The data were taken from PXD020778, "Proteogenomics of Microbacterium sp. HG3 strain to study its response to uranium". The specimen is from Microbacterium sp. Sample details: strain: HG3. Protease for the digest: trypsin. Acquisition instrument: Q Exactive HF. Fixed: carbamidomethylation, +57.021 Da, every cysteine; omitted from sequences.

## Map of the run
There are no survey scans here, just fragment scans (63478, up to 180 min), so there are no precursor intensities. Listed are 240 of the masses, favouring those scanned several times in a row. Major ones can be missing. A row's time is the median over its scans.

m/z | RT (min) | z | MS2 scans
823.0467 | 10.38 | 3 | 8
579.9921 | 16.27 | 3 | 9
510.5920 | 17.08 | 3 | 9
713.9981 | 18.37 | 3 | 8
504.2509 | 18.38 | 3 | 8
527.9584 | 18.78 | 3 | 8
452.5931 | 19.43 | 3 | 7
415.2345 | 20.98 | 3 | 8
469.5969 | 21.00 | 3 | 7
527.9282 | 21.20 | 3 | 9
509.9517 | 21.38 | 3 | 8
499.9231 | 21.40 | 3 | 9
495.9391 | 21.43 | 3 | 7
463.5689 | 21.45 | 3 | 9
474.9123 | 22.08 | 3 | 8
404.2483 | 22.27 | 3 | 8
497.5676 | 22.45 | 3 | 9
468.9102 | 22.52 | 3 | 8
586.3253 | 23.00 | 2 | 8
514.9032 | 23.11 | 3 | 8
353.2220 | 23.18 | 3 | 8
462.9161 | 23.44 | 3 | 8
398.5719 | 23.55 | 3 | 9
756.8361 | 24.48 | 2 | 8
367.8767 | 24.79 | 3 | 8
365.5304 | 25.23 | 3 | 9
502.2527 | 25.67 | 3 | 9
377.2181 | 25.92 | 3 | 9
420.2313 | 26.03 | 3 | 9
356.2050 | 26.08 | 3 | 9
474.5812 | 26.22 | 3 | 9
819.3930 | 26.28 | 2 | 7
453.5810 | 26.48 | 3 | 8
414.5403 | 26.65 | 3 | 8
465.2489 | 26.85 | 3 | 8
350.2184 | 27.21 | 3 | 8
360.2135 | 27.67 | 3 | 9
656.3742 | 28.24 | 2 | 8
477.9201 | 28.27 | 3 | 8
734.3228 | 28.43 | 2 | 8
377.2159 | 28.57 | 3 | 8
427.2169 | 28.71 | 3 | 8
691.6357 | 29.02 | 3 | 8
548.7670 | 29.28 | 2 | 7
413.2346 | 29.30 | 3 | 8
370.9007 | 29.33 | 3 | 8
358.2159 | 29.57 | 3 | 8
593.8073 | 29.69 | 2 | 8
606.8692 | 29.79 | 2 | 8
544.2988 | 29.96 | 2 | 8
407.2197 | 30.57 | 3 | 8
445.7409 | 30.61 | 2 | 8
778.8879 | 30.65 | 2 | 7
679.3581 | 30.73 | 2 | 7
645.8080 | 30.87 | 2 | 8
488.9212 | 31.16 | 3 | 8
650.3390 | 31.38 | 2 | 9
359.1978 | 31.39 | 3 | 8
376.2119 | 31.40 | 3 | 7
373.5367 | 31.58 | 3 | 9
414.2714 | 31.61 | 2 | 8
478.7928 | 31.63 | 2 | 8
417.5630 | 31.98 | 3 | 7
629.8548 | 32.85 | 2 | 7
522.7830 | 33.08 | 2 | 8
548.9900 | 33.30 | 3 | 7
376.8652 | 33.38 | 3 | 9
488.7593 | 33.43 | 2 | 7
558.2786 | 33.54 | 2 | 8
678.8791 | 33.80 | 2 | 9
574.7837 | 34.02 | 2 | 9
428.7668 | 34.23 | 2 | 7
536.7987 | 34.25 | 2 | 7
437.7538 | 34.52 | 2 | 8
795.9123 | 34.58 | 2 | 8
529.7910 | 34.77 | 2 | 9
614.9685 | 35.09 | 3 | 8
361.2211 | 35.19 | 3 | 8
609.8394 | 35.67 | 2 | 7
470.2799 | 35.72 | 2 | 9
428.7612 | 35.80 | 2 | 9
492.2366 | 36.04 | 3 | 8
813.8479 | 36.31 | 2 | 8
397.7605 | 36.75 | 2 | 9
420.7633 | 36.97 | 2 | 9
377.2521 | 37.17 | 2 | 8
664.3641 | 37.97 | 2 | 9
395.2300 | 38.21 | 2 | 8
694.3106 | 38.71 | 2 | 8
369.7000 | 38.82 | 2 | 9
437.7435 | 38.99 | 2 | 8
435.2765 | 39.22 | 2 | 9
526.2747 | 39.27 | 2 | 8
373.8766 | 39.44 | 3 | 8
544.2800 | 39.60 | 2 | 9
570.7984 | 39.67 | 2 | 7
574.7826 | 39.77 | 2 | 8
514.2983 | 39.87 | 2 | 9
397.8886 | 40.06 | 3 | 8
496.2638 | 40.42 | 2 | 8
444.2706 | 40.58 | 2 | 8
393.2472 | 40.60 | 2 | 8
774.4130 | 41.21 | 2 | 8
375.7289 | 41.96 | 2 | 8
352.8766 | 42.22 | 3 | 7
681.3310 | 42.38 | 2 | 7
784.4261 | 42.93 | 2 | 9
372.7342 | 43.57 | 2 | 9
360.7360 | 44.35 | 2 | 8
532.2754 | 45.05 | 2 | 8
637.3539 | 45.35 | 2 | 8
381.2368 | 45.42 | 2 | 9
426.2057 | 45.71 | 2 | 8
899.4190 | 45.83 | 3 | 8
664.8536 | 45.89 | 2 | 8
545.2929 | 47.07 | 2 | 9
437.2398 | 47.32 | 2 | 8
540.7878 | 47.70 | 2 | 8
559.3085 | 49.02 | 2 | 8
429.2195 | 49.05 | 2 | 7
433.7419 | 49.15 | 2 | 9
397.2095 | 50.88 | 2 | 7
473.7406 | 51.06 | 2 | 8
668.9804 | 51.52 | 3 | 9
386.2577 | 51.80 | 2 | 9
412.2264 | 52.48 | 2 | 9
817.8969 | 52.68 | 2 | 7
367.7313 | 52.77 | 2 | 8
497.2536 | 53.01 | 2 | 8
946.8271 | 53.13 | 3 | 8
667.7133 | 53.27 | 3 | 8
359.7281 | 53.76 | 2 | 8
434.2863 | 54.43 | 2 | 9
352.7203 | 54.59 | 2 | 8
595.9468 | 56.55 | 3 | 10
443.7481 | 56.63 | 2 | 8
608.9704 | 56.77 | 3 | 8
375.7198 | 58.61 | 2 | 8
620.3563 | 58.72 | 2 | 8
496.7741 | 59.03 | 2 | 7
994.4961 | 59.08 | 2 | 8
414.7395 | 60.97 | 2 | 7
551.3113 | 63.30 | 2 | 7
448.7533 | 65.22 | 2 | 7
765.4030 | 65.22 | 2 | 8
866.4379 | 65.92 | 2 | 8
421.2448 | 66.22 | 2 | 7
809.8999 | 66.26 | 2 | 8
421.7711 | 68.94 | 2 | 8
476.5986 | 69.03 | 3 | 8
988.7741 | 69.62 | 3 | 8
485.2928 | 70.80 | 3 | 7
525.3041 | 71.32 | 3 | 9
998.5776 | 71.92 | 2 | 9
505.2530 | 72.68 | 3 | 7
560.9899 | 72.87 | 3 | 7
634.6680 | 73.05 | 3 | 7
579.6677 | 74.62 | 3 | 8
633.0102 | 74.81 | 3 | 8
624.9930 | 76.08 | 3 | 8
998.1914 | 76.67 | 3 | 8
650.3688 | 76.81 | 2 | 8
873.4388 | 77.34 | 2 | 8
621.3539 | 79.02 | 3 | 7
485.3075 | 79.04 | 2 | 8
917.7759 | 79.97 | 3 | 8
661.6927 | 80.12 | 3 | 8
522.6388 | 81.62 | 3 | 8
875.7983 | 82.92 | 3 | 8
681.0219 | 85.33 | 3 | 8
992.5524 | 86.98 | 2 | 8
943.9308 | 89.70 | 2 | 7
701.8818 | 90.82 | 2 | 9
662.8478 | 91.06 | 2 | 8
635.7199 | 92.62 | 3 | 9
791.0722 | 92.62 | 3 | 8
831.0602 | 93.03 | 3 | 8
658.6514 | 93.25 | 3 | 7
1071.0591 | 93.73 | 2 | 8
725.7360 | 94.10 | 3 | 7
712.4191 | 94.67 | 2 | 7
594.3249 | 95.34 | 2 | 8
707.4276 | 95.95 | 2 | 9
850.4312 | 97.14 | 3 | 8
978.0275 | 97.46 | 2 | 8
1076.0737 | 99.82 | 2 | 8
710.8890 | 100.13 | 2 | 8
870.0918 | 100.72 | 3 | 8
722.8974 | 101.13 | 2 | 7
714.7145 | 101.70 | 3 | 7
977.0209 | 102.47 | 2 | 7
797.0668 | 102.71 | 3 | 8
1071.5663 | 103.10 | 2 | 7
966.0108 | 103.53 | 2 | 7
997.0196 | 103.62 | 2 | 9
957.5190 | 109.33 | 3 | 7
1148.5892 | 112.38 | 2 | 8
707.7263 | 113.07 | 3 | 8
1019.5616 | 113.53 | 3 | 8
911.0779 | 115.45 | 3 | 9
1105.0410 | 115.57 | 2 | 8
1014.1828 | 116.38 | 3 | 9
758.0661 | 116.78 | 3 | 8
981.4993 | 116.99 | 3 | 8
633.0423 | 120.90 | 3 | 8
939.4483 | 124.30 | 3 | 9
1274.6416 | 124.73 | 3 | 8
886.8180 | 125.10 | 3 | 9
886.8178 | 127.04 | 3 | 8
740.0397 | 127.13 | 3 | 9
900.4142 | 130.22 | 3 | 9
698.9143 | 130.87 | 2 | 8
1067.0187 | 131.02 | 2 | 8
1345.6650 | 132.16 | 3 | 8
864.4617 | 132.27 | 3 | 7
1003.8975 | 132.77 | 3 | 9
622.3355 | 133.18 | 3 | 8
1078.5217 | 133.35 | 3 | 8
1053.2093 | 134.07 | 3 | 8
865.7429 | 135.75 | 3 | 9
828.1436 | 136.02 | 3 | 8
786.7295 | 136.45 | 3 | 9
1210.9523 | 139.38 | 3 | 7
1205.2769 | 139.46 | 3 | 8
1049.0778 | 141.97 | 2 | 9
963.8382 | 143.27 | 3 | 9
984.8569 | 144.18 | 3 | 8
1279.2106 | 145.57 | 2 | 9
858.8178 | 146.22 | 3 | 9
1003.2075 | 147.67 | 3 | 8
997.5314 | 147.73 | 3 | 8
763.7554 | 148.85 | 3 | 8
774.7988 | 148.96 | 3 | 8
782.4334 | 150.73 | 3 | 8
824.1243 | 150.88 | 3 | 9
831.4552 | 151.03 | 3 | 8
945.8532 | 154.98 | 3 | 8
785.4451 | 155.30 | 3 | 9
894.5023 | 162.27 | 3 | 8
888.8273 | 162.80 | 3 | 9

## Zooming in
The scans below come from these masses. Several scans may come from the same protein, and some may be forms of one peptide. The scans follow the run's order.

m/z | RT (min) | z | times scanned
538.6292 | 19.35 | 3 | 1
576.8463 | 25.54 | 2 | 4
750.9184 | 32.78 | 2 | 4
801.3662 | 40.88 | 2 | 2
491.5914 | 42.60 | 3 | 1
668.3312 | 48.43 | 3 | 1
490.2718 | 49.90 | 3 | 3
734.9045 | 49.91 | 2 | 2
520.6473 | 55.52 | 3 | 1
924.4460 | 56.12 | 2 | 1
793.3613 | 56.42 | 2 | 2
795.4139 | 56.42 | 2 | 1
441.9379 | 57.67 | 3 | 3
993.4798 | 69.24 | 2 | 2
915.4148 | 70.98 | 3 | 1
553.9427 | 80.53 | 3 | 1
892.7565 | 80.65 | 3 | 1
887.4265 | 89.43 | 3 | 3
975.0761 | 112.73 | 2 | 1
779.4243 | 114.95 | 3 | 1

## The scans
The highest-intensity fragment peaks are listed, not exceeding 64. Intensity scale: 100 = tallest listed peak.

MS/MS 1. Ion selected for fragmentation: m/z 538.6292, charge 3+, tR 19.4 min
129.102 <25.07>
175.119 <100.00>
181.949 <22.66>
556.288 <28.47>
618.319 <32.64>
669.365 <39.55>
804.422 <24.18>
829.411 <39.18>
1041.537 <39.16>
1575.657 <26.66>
Annotated peaks: {"175.119": "y1", "556.288": "b5", "669.365": "b6", "829.411": "y7-NH3", "1041.537": "b10"}
Suggested sequence: RAEQALVSADERIR (90%)
From: Uncharacterized protein (NMQ05_11275, A0ACD4B225, Microbacterium maritypicum)

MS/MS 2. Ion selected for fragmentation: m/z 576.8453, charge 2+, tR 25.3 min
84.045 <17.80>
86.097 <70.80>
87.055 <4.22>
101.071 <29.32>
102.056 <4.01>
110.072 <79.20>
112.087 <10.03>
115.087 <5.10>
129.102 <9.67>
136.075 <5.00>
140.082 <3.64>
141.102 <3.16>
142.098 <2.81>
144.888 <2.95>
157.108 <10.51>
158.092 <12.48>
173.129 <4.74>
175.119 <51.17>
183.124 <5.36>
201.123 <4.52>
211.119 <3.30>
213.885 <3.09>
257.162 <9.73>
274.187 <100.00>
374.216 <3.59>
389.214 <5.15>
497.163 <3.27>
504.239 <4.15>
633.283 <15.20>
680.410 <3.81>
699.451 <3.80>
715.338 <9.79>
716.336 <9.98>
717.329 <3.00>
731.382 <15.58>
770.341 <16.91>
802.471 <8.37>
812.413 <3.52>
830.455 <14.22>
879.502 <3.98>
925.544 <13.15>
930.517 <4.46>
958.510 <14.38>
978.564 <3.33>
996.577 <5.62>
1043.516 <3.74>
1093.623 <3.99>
Annotated peaks: {"84.045": "imm. E-H2O", "86.097": "imm. L/I", "101.071": "imm. Q", "102.056": "imm. E", "112.087": "imm. R-NH3", "157.108": "y1-H2O", "158.092": "y1-NH3", "175.119": "y1", "211.119": "b2-NH3", "257.162": "y2-NH3", "274.187": "y2", "680.410": "b6", "699.451": "y6", "879.502": "b8", "925.544": "y8", "978.564": "b9", "996.577": "y9"}
Suggested sequence: RAPEIIAQVR (99%)
From: Uncharacterized protein (NMQ05_11275, A0ACD4B225, Microbacterium maritypicum)

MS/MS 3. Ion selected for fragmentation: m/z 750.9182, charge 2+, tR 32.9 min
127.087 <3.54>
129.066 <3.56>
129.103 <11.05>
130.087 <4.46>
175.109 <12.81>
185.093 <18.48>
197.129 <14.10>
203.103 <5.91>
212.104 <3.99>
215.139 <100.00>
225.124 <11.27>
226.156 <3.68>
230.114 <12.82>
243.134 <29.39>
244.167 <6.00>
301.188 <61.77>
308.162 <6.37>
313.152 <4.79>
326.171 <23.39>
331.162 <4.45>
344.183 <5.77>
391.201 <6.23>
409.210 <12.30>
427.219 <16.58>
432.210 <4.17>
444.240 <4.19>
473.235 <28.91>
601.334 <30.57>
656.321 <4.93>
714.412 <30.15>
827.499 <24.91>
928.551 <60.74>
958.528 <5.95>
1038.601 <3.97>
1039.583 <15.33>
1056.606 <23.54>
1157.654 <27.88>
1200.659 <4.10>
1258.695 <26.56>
Annotated peaks: {"129.103": "y1-H2O", "130.087": "y1-NH3", "175.109": "internal TT-CO", "185.093": "internal TT-H2O", "203.103": "internal TT", "212.104": "internal TQ-H2O", "215.139": "a2", "225.124": "b2-H2O", "226.156": "y2-H2O", "230.114": "internal TQ", "243.134": "b2", "244.167": "y2", "301.188": "y3", "313.152": "internal TTQ-H2O", "326.171": "b3-H2O", "331.162": "internal TTQ", "344.183": "b3", "427.219": "b4-H2O", "432.210": "internal TTQT", "473.235": "y5", "601.334": "y6", "656.321": "b6-H2O", "714.412": "y7", "827.499": "y8", "928.551": "y9", "1038.601": "y10-H2O", "1039.583": "y10-NH3", "1056.606": "y10", "1157.654": "y11", "1200.659": "b11", "1258.695": "y12"}
Suggested sequence: EITTQTLIKGDGPK (99%)

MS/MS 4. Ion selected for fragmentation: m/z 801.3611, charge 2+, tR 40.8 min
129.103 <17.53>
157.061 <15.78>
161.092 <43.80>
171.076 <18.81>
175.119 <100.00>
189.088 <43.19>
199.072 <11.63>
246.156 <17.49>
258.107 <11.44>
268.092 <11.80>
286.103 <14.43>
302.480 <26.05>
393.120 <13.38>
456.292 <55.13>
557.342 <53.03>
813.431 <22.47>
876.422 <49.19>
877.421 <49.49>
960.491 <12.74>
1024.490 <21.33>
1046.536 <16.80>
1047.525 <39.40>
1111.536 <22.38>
Annotated peaks: {"161.092": "a2", "171.076": "b2-H2O", "175.119": "y1", "189.088": "b2", "246.156": "y2", "258.107": "b3-H2O", "456.292": "y4", "557.342": "y5", "876.422": "y8", "877.421": "y8 iso1", "1046.536": "y10-CH4SO"}
Suggested sequence: TSSSESFGM[Oxidation]DTPLAR (90%)

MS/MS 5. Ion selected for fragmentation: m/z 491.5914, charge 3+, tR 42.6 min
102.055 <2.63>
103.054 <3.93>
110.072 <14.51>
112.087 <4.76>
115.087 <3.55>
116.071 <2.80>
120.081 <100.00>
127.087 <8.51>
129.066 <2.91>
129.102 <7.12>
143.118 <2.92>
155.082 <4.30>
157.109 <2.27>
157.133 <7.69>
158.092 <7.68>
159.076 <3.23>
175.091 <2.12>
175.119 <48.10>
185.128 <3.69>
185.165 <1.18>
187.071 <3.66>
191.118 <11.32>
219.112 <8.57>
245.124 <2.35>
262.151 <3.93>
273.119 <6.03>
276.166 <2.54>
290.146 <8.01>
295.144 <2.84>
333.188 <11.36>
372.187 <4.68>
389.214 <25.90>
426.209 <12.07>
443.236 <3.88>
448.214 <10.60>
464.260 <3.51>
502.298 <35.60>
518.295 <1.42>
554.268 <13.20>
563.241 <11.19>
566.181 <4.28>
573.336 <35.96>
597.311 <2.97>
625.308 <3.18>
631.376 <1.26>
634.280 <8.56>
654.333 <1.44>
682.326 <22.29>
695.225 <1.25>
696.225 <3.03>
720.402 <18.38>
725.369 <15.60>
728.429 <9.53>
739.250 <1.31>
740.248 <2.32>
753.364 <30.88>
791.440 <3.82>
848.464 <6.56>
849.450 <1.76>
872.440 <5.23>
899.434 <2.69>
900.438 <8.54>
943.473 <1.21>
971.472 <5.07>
Annotated peaks: {"112.087": "imm. R-NH3", "120.081": "imm. F", "127.087": "internal PG-CO", "129.066": "internal AG", "155.082": "internal PG", "157.109": "y1-H2O", "157.133": "internal AI-CO", "158.092": "y1-NH3", "175.119": "y1", "185.128": "internal AI", "191.118": "internal AF-CO", "219.112": "internal AF", "273.119": "y2-NH3", "290.146": "y2", "372.187": "y3-NH3", "389.214": "y3", "426.209": "b4", "502.298": "y4", "554.268": "b5", "573.336": "y5", "597.311": "a6", "625.308": "b6", "654.333": "a7", "682.326": "b7", "720.402": "y6", "725.369": "a8", "753.364": "b8", "791.440": "y7", "848.464": "y8", "872.440": "a9", "900.438": "b9", "943.473": "a10", "971.472": "b10"}
Suggested sequence: RPGDQAGAFAIVDR (99%)
From: UDP-glucose 4-epimerase (galE, A0AAD3X5L1, Microbacterium maritypicum)

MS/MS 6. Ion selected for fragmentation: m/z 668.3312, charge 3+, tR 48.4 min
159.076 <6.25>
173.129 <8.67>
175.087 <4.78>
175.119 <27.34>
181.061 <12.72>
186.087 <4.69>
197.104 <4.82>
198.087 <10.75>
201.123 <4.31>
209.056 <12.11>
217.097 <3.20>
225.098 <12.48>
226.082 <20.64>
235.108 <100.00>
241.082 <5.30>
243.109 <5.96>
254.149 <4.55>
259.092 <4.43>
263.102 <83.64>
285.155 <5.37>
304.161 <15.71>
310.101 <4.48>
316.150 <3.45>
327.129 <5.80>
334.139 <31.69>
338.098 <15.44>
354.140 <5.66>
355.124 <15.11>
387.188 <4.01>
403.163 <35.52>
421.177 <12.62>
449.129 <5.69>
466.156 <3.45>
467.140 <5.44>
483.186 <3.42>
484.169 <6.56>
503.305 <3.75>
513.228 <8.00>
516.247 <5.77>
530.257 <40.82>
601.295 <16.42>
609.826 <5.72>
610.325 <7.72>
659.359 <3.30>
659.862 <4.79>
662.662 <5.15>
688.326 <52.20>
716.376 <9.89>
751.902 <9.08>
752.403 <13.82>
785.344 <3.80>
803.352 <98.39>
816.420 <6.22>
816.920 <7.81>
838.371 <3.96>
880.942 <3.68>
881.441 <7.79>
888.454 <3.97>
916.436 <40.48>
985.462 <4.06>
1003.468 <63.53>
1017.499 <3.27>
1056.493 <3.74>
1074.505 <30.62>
Annotated peaks: {"175.119": "y1", "225.098": "b2-H2O", "226.082": "b2-NH3", "243.109": "b2", "354.140": "b3-H2O", "355.124": "b3-NH3", "483.186": "b4-H2O", "484.169": "b4-NH3", "503.305": "y4", "609.826": "y11++", "610.325": "y11++ iso1", "659.359": "y12++", "659.862": "y12++ iso1", "662.662": "precursor-NH3+++", "716.376": "y13++", "751.902": "y14++", "752.403": "y14++ iso1", "785.344": "b7", "816.420": "y15++", "816.920": "y15++ iso1", "838.371": "b8-H2O", "880.942": "y16++", "888.454": "y8-NH3", "1017.499": "y9-NH3"}
Suggested sequence: QNEEANVALETATEATRR (90%)
From: Uncharacterized protein (NMQ05_11275, A0ACD4B225, Microbacterium maritypicum)
Another precursor seems to contribute: DFASIDSAPEER, charge 2, m/z 668.80; its peaks: b2 263.102, y2 304.161, b3 334.139, y4 530.257, y5 601.295, y6 688.326, y7 803.352, y8 916.436, y9 1003.468, y10 1074.505

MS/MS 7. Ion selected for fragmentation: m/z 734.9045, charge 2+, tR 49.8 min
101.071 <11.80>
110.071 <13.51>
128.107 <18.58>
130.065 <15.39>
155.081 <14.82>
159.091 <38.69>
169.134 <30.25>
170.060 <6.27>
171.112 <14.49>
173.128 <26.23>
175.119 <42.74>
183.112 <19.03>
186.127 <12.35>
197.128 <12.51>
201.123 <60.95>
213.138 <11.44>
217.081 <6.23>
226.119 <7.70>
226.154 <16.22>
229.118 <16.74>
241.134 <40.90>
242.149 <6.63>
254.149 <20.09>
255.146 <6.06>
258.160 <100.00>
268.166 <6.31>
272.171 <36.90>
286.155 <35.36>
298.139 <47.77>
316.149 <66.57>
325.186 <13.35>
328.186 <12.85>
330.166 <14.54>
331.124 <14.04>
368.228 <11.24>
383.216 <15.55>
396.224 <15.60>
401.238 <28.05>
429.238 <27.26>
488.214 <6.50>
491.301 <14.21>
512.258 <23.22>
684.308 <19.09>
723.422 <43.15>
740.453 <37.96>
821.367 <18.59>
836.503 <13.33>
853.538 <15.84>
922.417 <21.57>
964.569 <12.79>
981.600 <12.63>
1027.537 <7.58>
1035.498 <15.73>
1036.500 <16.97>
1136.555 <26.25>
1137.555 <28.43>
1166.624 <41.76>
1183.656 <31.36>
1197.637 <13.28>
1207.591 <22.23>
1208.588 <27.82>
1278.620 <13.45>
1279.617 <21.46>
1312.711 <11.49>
Annotated peaks: {"101.071": "imm. Q", "159.091": "imm. W", "175.119": "y1", "242.149": "internal IGA", "255.146": "y2-NH3", "258.160": "a2", "272.171": "y2", "286.155": "b2", "331.124": "internal SDQ", "488.214": "b4", "491.301": "y9++", "723.422": "y7-NH3", "740.453": "y7", "836.503": "y8-NH3", "853.538": "y8", "964.569": "y9-NH3", "981.600": "y9", "1166.624": "y11-NH3", "1183.656": "y11", "1197.637": "b11"}
Suggested sequence: WVSDQIGAIARPR (99%)
Another precursor seems to contribute: VTDIVAAGPVAATLTHGDEHAR, charge 3, m/z 734.38; its peaks: b2 201.123, b3 316.149, y3 383.216, y4 512.258, y6 684.308, y7 821.367, y8 922.417, y9 1035.498, y12 1278.620

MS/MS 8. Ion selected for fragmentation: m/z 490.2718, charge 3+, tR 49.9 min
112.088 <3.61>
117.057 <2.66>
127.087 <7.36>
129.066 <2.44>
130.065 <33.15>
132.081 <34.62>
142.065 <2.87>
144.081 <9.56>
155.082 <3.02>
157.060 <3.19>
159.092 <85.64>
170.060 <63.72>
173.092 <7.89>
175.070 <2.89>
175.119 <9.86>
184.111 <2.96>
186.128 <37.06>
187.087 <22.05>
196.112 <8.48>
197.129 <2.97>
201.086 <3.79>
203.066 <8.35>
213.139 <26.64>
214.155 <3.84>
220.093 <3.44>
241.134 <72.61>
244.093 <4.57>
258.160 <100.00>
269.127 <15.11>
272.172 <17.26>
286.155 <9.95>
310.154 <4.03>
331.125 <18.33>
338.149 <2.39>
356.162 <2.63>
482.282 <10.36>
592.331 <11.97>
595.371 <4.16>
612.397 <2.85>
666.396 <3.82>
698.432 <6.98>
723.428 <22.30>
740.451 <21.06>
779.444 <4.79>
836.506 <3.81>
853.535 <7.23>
The same neutral mass as scan 7, in a different charge state and at about the same time. The peaks in common include that scan's b2, y1, y2, y7 and y8.
Annotated peaks: {"112.088": "imm. R-NH3", "129.066": "internal GA", "159.092": "imm. W", "175.070": "internal SD-CO", "175.119": "y1", "203.066": "internal SD", "244.093": "internal DQ", "258.160": "a2", "272.172": "y2", "286.155": "b2", "331.125": "internal SDQ", "482.282": "y4-NH3", "592.331": "y11++", "595.371": "y5-NH3", "612.397": "y5", "666.396": "y6-NH3", "723.428": "y7-NH3", "740.451": "y7", "836.506": "y8-NH3", "853.535": "y8"}
Suggested sequence: WVSDQIGAIARPR (99%)

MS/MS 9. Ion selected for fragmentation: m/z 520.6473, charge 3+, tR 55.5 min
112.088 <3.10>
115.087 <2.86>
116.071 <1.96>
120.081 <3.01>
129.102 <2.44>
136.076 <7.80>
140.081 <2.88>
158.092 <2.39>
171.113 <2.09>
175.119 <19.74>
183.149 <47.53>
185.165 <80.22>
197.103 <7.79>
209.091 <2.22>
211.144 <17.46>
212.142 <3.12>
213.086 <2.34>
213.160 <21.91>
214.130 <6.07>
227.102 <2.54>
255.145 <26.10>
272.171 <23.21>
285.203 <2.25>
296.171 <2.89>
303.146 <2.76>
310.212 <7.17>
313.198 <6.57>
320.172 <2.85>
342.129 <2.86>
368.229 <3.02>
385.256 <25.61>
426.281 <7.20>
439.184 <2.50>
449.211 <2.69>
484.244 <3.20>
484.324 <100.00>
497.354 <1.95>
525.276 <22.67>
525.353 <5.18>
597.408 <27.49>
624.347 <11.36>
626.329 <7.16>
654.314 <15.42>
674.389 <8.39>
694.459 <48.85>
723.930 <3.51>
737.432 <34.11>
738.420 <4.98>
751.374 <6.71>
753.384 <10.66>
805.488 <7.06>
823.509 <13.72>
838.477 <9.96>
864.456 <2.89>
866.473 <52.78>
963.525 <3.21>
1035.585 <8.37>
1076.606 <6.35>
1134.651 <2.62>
Annotated peaks: {"112.088": "imm. R-NH3", "158.092": "y1-NH3", "175.119": "y1", "183.149": "internal PI-CO", "185.165": "a2", "209.091": "internal EP-H2O", "211.144": "internal PI", "213.086": "internal PD", "213.160": "b2", "214.130": "internal GR", "227.102": "internal EP", "255.145": "y2-NH3", "272.171": "y2", "310.212": "internal PIV", "313.198": "internal VGR", "342.129": "internal PDE", "368.229": "y3-NH3", "385.256": "y3", "426.281": "b4", "439.184": "internal PDEP", "484.324": "y4", "497.354": "a5", "525.353": "b5", "597.408": "y5", "674.389": "y12++", "694.459": "y6", "723.930": "y13++", "737.432": "b7", "805.488": "y7-H2O", "823.509": "y7", "838.477": "a8", "866.473": "b8", "963.525": "b9", "1035.585": "y9", "1076.606": "b10", "1134.651": "y10"}
Suggested sequence: IVGRVPDEPIVLPR (99%)

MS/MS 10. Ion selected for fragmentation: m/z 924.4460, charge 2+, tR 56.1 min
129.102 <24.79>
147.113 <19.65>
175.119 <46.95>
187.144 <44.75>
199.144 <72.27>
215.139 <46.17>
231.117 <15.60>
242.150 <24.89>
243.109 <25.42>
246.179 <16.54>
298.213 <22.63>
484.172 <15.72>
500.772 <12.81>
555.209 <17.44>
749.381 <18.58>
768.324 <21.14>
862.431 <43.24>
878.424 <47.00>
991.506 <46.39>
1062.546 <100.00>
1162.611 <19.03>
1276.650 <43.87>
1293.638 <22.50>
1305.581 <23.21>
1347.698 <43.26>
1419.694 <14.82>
Annotated peaks: {"175.119": "y1", "243.109": "b2", "484.172": "b4-NH3", "555.209": "b5-NH3", "749.381": "y7", "768.324": "b7-H2O", "878.424": "y8", "991.506": "y9", "1062.546": "y10", "1276.650": "y12"}
Suggested sequence: QNEEAN[Deamidated]VALETATEATR (65%); or QNEEANVALETATEATR isolated at M+1 (25%)
From: Uncharacterized protein (NMQ05_11275, A0ACD4B225, Microbacterium maritypicum)

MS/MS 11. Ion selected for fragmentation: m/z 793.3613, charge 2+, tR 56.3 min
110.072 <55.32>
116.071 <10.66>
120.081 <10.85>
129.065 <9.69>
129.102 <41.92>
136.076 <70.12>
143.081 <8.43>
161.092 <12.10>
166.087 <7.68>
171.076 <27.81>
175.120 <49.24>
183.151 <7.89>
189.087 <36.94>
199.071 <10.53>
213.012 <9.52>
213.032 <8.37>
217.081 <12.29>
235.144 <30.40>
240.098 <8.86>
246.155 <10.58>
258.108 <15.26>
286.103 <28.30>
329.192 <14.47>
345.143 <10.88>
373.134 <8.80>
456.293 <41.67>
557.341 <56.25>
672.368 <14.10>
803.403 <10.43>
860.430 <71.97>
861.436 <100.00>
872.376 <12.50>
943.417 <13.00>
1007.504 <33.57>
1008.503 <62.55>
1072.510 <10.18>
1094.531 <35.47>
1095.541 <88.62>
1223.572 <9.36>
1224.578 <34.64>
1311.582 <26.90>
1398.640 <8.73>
Compared with scan 4, the neutral mass is about 16.00 Da lighter. Shared peaks include scan 4's b2, y1, y2, y4 and y5. Moved by the same mass: that scan's y8 to 860.430.
Annotated peaks: {"120.081": "imm. F", "161.092": "a2", "171.076": "b2-H2O", "175.120": "y1", "189.087": "b2", "246.155": "y2", "258.108": "b3-H2O", "345.143": "b4-H2O", "456.293": "y4", "557.341": "y5", "672.368": "y6", "803.403": "y7", "860.430": "y8", "1007.504": "y9", "1094.531": "y10", "1223.572": "y11"}
Suggested sequence: TSSSESFGMDTPLAR (99%)

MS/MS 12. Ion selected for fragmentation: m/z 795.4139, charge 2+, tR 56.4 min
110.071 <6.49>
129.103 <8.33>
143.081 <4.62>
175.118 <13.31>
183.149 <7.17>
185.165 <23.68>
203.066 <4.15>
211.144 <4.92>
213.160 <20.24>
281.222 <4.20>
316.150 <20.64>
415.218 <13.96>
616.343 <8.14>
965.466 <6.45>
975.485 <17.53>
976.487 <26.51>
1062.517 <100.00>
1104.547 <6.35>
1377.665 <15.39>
Annotated peaks: {"175.118": "y1", "183.149": "internal LP-CO", "185.165": "a2", "203.066": "internal SD", "211.144": "internal LP", "213.160": "b2", "316.150": "internal LSD", "415.218": "b4", "616.343": "y6", "965.466": "y9", "1062.517": "y10", "1377.665": "y13"}
Suggested sequence: VLSDLPGYEGSTPVR (90%)

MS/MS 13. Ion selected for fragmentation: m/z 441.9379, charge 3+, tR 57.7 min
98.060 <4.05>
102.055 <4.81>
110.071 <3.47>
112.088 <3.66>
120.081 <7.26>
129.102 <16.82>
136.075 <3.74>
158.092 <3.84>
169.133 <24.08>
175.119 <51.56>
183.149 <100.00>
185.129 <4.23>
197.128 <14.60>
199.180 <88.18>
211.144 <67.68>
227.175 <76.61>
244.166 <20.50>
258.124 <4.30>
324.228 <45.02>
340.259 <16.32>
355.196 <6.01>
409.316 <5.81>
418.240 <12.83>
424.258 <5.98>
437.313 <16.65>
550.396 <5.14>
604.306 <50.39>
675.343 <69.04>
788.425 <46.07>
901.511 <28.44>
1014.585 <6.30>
Annotated peaks: {"102.055": "imm. E", "112.088": "imm. R-NH3", "158.092": "y1-NH3", "169.133": "a2", "175.119": "y1", "197.128": "b2", "324.228": "internal PLL", "340.259": "internal LLL", "418.240": "y3", "437.313": "internal PLLL", "550.396": "internal PLLLI", "604.306": "y5", "675.343": "y6", "788.425": "y7", "901.511": "y8", "1014.585": "y9"}
Suggested sequence: VPLLLIAGEKDR (99%)

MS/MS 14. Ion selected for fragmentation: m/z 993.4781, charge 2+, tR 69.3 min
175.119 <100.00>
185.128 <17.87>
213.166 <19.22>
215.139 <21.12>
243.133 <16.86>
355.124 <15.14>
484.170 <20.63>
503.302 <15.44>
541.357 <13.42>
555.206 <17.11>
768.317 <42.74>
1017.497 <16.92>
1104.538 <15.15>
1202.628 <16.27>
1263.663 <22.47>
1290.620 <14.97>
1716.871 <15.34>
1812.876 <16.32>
Against scan 6, this peptide measures about 17.03 Da lighter. The peaks in common include scan 6's y1 and y4. Shifted by that mass: scan 6's b7 to 768.317.
Annotated peaks: {"175.119": "y1", "185.128": "internal AL", "215.139": "internal LE-CO", "243.133": "internal LE", "355.124": "b3", "484.170": "b4", "503.302": "y4", "555.206": "b5", "768.317": "b7", "1017.497": "y9-NH3"}
Suggested sequence: [Gln->pyro-Glu]-QNEEANVALETATEATRR (90%)
From: Uncharacterized protein (NMQ05_11275, A0ACD4B225, Microbacterium maritypicum)

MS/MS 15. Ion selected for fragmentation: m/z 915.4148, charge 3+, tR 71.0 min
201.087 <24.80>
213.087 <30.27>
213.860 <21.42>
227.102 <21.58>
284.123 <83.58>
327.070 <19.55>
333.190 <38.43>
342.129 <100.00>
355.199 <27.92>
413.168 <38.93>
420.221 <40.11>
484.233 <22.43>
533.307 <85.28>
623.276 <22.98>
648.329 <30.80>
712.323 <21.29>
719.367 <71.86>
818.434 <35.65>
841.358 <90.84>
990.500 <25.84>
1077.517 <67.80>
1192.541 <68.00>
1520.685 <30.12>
Annotated peaks: none made
Suggested sequence: not identified

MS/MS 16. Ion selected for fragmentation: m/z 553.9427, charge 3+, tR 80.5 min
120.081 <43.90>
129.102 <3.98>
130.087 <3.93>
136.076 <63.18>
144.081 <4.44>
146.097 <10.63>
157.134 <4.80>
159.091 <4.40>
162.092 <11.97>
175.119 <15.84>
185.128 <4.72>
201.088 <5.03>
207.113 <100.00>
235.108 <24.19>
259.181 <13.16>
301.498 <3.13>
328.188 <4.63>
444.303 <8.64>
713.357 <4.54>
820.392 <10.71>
Annotated peaks: {"120.081": "imm. F", "136.076": "imm. Y", "175.119": "y1", "201.088": "internal AE", "207.113": "a2", "235.108": "b2", "444.303": "y3", "713.357": "y12++"}
Suggested sequence: SFYAEAFDLGDRLR (60%); or anything else (40%)

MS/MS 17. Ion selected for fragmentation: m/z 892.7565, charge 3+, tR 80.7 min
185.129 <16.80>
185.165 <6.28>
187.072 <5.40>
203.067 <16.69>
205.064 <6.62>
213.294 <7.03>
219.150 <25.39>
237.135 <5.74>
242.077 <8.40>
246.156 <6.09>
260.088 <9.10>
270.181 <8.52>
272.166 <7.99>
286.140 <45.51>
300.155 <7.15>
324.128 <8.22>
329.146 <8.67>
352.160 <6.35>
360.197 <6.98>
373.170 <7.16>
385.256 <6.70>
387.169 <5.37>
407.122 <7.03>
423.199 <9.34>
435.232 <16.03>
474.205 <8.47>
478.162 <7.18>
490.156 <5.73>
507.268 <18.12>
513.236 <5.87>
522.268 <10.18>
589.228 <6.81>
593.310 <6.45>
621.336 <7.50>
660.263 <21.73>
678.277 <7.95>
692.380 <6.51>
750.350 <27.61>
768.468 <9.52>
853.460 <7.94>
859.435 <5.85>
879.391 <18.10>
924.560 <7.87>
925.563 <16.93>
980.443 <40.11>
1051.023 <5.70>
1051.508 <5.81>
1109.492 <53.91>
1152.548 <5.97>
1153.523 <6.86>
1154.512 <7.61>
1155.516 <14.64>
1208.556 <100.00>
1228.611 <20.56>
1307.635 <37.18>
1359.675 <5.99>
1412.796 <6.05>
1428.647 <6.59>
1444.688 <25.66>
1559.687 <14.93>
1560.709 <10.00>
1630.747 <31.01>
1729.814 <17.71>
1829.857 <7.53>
Annotated peaks: {"187.072": "internal AD", "203.067": "internal DS", "205.064": "internal GM[Oxidation]", "237.135": "internal HV", "242.077": "internal DSG-H2O", "246.156": "y2", "260.088": "internal DSG", "270.181": "internal VAV", "286.140": "b3", "324.128": "internal ADH", "352.160": "internal DHV", "360.197": "y3", "373.170": "b4", "407.122": "internal DSGM[Oxidation]", "423.199": "internal VADH", "507.268": "y4", "660.263": "b7-H2O", "678.277": "b7", "750.350": "y6", "879.391": "y7", "980.443": "y8", "1109.492": "y9", "1152.548": "y21++", "1208.556": "y10", "1307.635": "y11", "1444.688": "y12", "1630.747": "y14", "1729.814": "y15"}
Suggested sequence: VADSGM[Oxidation]TVAVVADHVVETENEFNAR (99%)

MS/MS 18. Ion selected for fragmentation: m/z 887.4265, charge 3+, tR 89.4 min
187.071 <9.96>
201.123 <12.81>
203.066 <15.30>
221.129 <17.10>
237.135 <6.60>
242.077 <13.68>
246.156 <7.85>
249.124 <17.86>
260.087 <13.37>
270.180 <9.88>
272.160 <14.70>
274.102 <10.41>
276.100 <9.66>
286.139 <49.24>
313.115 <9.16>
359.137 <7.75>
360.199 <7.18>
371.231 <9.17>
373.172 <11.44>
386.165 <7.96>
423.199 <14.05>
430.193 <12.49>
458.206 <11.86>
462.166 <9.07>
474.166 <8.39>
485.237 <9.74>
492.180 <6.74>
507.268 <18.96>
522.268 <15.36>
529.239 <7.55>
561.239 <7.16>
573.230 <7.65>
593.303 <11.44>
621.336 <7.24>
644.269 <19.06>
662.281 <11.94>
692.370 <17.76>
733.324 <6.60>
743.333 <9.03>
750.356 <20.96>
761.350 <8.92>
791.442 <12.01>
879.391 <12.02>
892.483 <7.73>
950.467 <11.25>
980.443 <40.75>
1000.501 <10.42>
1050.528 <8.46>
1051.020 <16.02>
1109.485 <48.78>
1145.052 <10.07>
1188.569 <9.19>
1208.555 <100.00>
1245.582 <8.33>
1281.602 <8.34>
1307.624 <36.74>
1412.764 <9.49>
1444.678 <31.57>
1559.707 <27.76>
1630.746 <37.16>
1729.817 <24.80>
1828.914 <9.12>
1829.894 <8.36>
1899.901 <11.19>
Against scan 17, this peptide measures about 15.99 Da lighter. Shared peaks include that scan's y7, y8, y9, y10, y11, y12, y14 and y15. Moved by the same mass: scan 17's b7 to 662.281.
Annotated peaks: {"187.071": "internal AD", "201.123": "internal TV", "203.066": "internal DS", "237.135": "internal HV", "242.077": "internal DSG-H2O", "246.156": "y2", "260.087": "internal DSG", "270.180": "internal VAV", "272.160": "internal TVA", "274.102": "internal ADS", "276.100": "internal SGM", "286.139": "b3", "360.199": "y3", "371.231": "internal TVAV", "373.172": "b4", "423.199": "internal VADH", "430.193": "b5", "507.268": "y4", "561.239": "b6", "644.269": "b7-H2O", "662.281": "b7", "733.324": "y6-NH3", "743.333": "b8-H2O", "750.356": "y6", "761.350": "b8", "879.391": "y7", "950.467": "y17++", "980.443": "y8", "1050.528": "y19++", "1109.485": "y9", "1208.555": "y10", "1245.582": "y23++", "1307.624": "y11", "1444.678": "y12", "1559.707": "y13", "1630.746": "y14", "1729.817": "y15", "1899.901": "y17"}
Suggested sequence: VADSGMTVAVVADHVVETENEFNAR (99%)

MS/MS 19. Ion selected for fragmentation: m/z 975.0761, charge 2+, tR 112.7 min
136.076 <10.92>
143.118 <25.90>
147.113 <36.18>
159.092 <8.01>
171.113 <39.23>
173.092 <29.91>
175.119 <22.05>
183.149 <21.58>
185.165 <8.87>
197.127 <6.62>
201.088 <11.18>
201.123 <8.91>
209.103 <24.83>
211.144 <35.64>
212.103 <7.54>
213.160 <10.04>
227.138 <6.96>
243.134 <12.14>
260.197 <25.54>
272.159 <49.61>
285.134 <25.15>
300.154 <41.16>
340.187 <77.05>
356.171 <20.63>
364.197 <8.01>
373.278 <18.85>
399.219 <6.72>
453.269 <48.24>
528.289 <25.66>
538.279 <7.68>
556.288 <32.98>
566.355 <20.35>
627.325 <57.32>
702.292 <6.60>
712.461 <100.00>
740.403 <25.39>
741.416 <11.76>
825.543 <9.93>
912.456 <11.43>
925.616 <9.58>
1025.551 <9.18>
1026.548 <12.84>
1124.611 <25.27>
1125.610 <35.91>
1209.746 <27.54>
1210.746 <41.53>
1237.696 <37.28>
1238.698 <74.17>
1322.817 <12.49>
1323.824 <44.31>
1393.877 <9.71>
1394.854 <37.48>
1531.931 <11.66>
Annotated peaks: {"147.113": "y1", "173.092": "b2", "260.197": "y2", "272.159": "b3", "340.187": "internal PLE", "356.171": "internal FHA", "373.278": "y3", "453.269": "internal IPLE", "528.289": "a5", "538.279": "b5-H2O", "556.288": "b5", "566.355": "internal PLELI", "627.325": "b6", "712.461": "y6", "740.403": "b7", "825.543": "y7", "912.456": "b9", "1124.611": "b11", "1209.746": "y11", "1237.696": "b12", "1322.817": "y12", "1393.877": "y13"}
Suggested sequence: TAVFHALGDIVIPLELIK (99%)

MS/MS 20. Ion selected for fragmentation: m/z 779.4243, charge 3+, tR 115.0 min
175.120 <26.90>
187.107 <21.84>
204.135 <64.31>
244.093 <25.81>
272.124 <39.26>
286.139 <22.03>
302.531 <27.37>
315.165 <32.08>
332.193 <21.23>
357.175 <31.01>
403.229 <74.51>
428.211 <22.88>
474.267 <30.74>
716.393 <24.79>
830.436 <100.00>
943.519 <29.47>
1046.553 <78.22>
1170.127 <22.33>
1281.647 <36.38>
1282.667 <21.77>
Annotated peaks: {"187.107": "y2-NH3", "204.135": "y2", "244.093": "internal NE", "272.124": "internal DVG", "286.139": "b3", "315.165": "y3-NH3", "332.193": "y3", "357.175": "internal INE", "403.229": "y4", "428.211": "internal NELA", "474.267": "y5", "716.393": "y7", "830.436": "y8", "943.519": "y9", "1046.553": "b10"}
Suggested sequence: GIDVGAKYEIYAIINELAAQGK (90%)

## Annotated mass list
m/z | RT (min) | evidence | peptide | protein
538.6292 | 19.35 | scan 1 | RAEQALVSADERIR | Uncharacterized protein (A0ACD4B225)
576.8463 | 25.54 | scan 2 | RAPEIIAQVR | Uncharacterized protein (A0ACD4B225)
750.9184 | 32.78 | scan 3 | EITTQTLIKGDGPK | -
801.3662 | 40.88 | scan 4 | TSSSESFGM[Oxidation]DTPLAR | -
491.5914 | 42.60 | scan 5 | RPGDQAGAFAIVDR | galE
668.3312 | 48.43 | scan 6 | QNEEANVALETATEATRR | Uncharacterized protein (A0ACD4B225)
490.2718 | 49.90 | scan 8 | WVSDQIGAIARPR | -
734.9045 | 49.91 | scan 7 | WVSDQIGAIARPR | -
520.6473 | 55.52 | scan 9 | IVGRVPDEPIVLPR | -
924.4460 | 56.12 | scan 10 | QNEEAN[Deamidated]VALETATEATR (uncertain) | Uncharacterized protein (A0ACD4B225)
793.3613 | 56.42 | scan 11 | TSSSESFGMDTPLAR | -
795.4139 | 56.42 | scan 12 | VLSDLPGYEGSTPVR | -
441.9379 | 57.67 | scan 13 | VPLLLIAGEKDR | -
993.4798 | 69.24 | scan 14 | [Gln->pyro-Glu]-QNEEANVALETATEATRR | Uncharacterized protein (A0ACD4B225)
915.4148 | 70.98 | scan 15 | no label | -
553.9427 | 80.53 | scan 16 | SFYAEAFDLGDRLR (uncertain) | -
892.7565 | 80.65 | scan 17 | VADSGM[Oxidation]TVAVVADHVVETENEFNAR | -
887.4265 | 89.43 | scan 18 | VADSGMTVAVVADHVVETENEFNAR | -
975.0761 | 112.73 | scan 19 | TAVFHALGDIVIPLELIK | -
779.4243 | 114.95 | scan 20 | GIDVGAKYEIYAIINELAAQGK | -

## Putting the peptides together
- Scans 1, 2, 6, 10 and 14: 4 peptides of Uncharacterized protein (NMQ05_11275, A0ACD4B225, Microbacterium maritypicum). These scans cover residues 25-38, 125-134 and 195-212 of its 442 residues.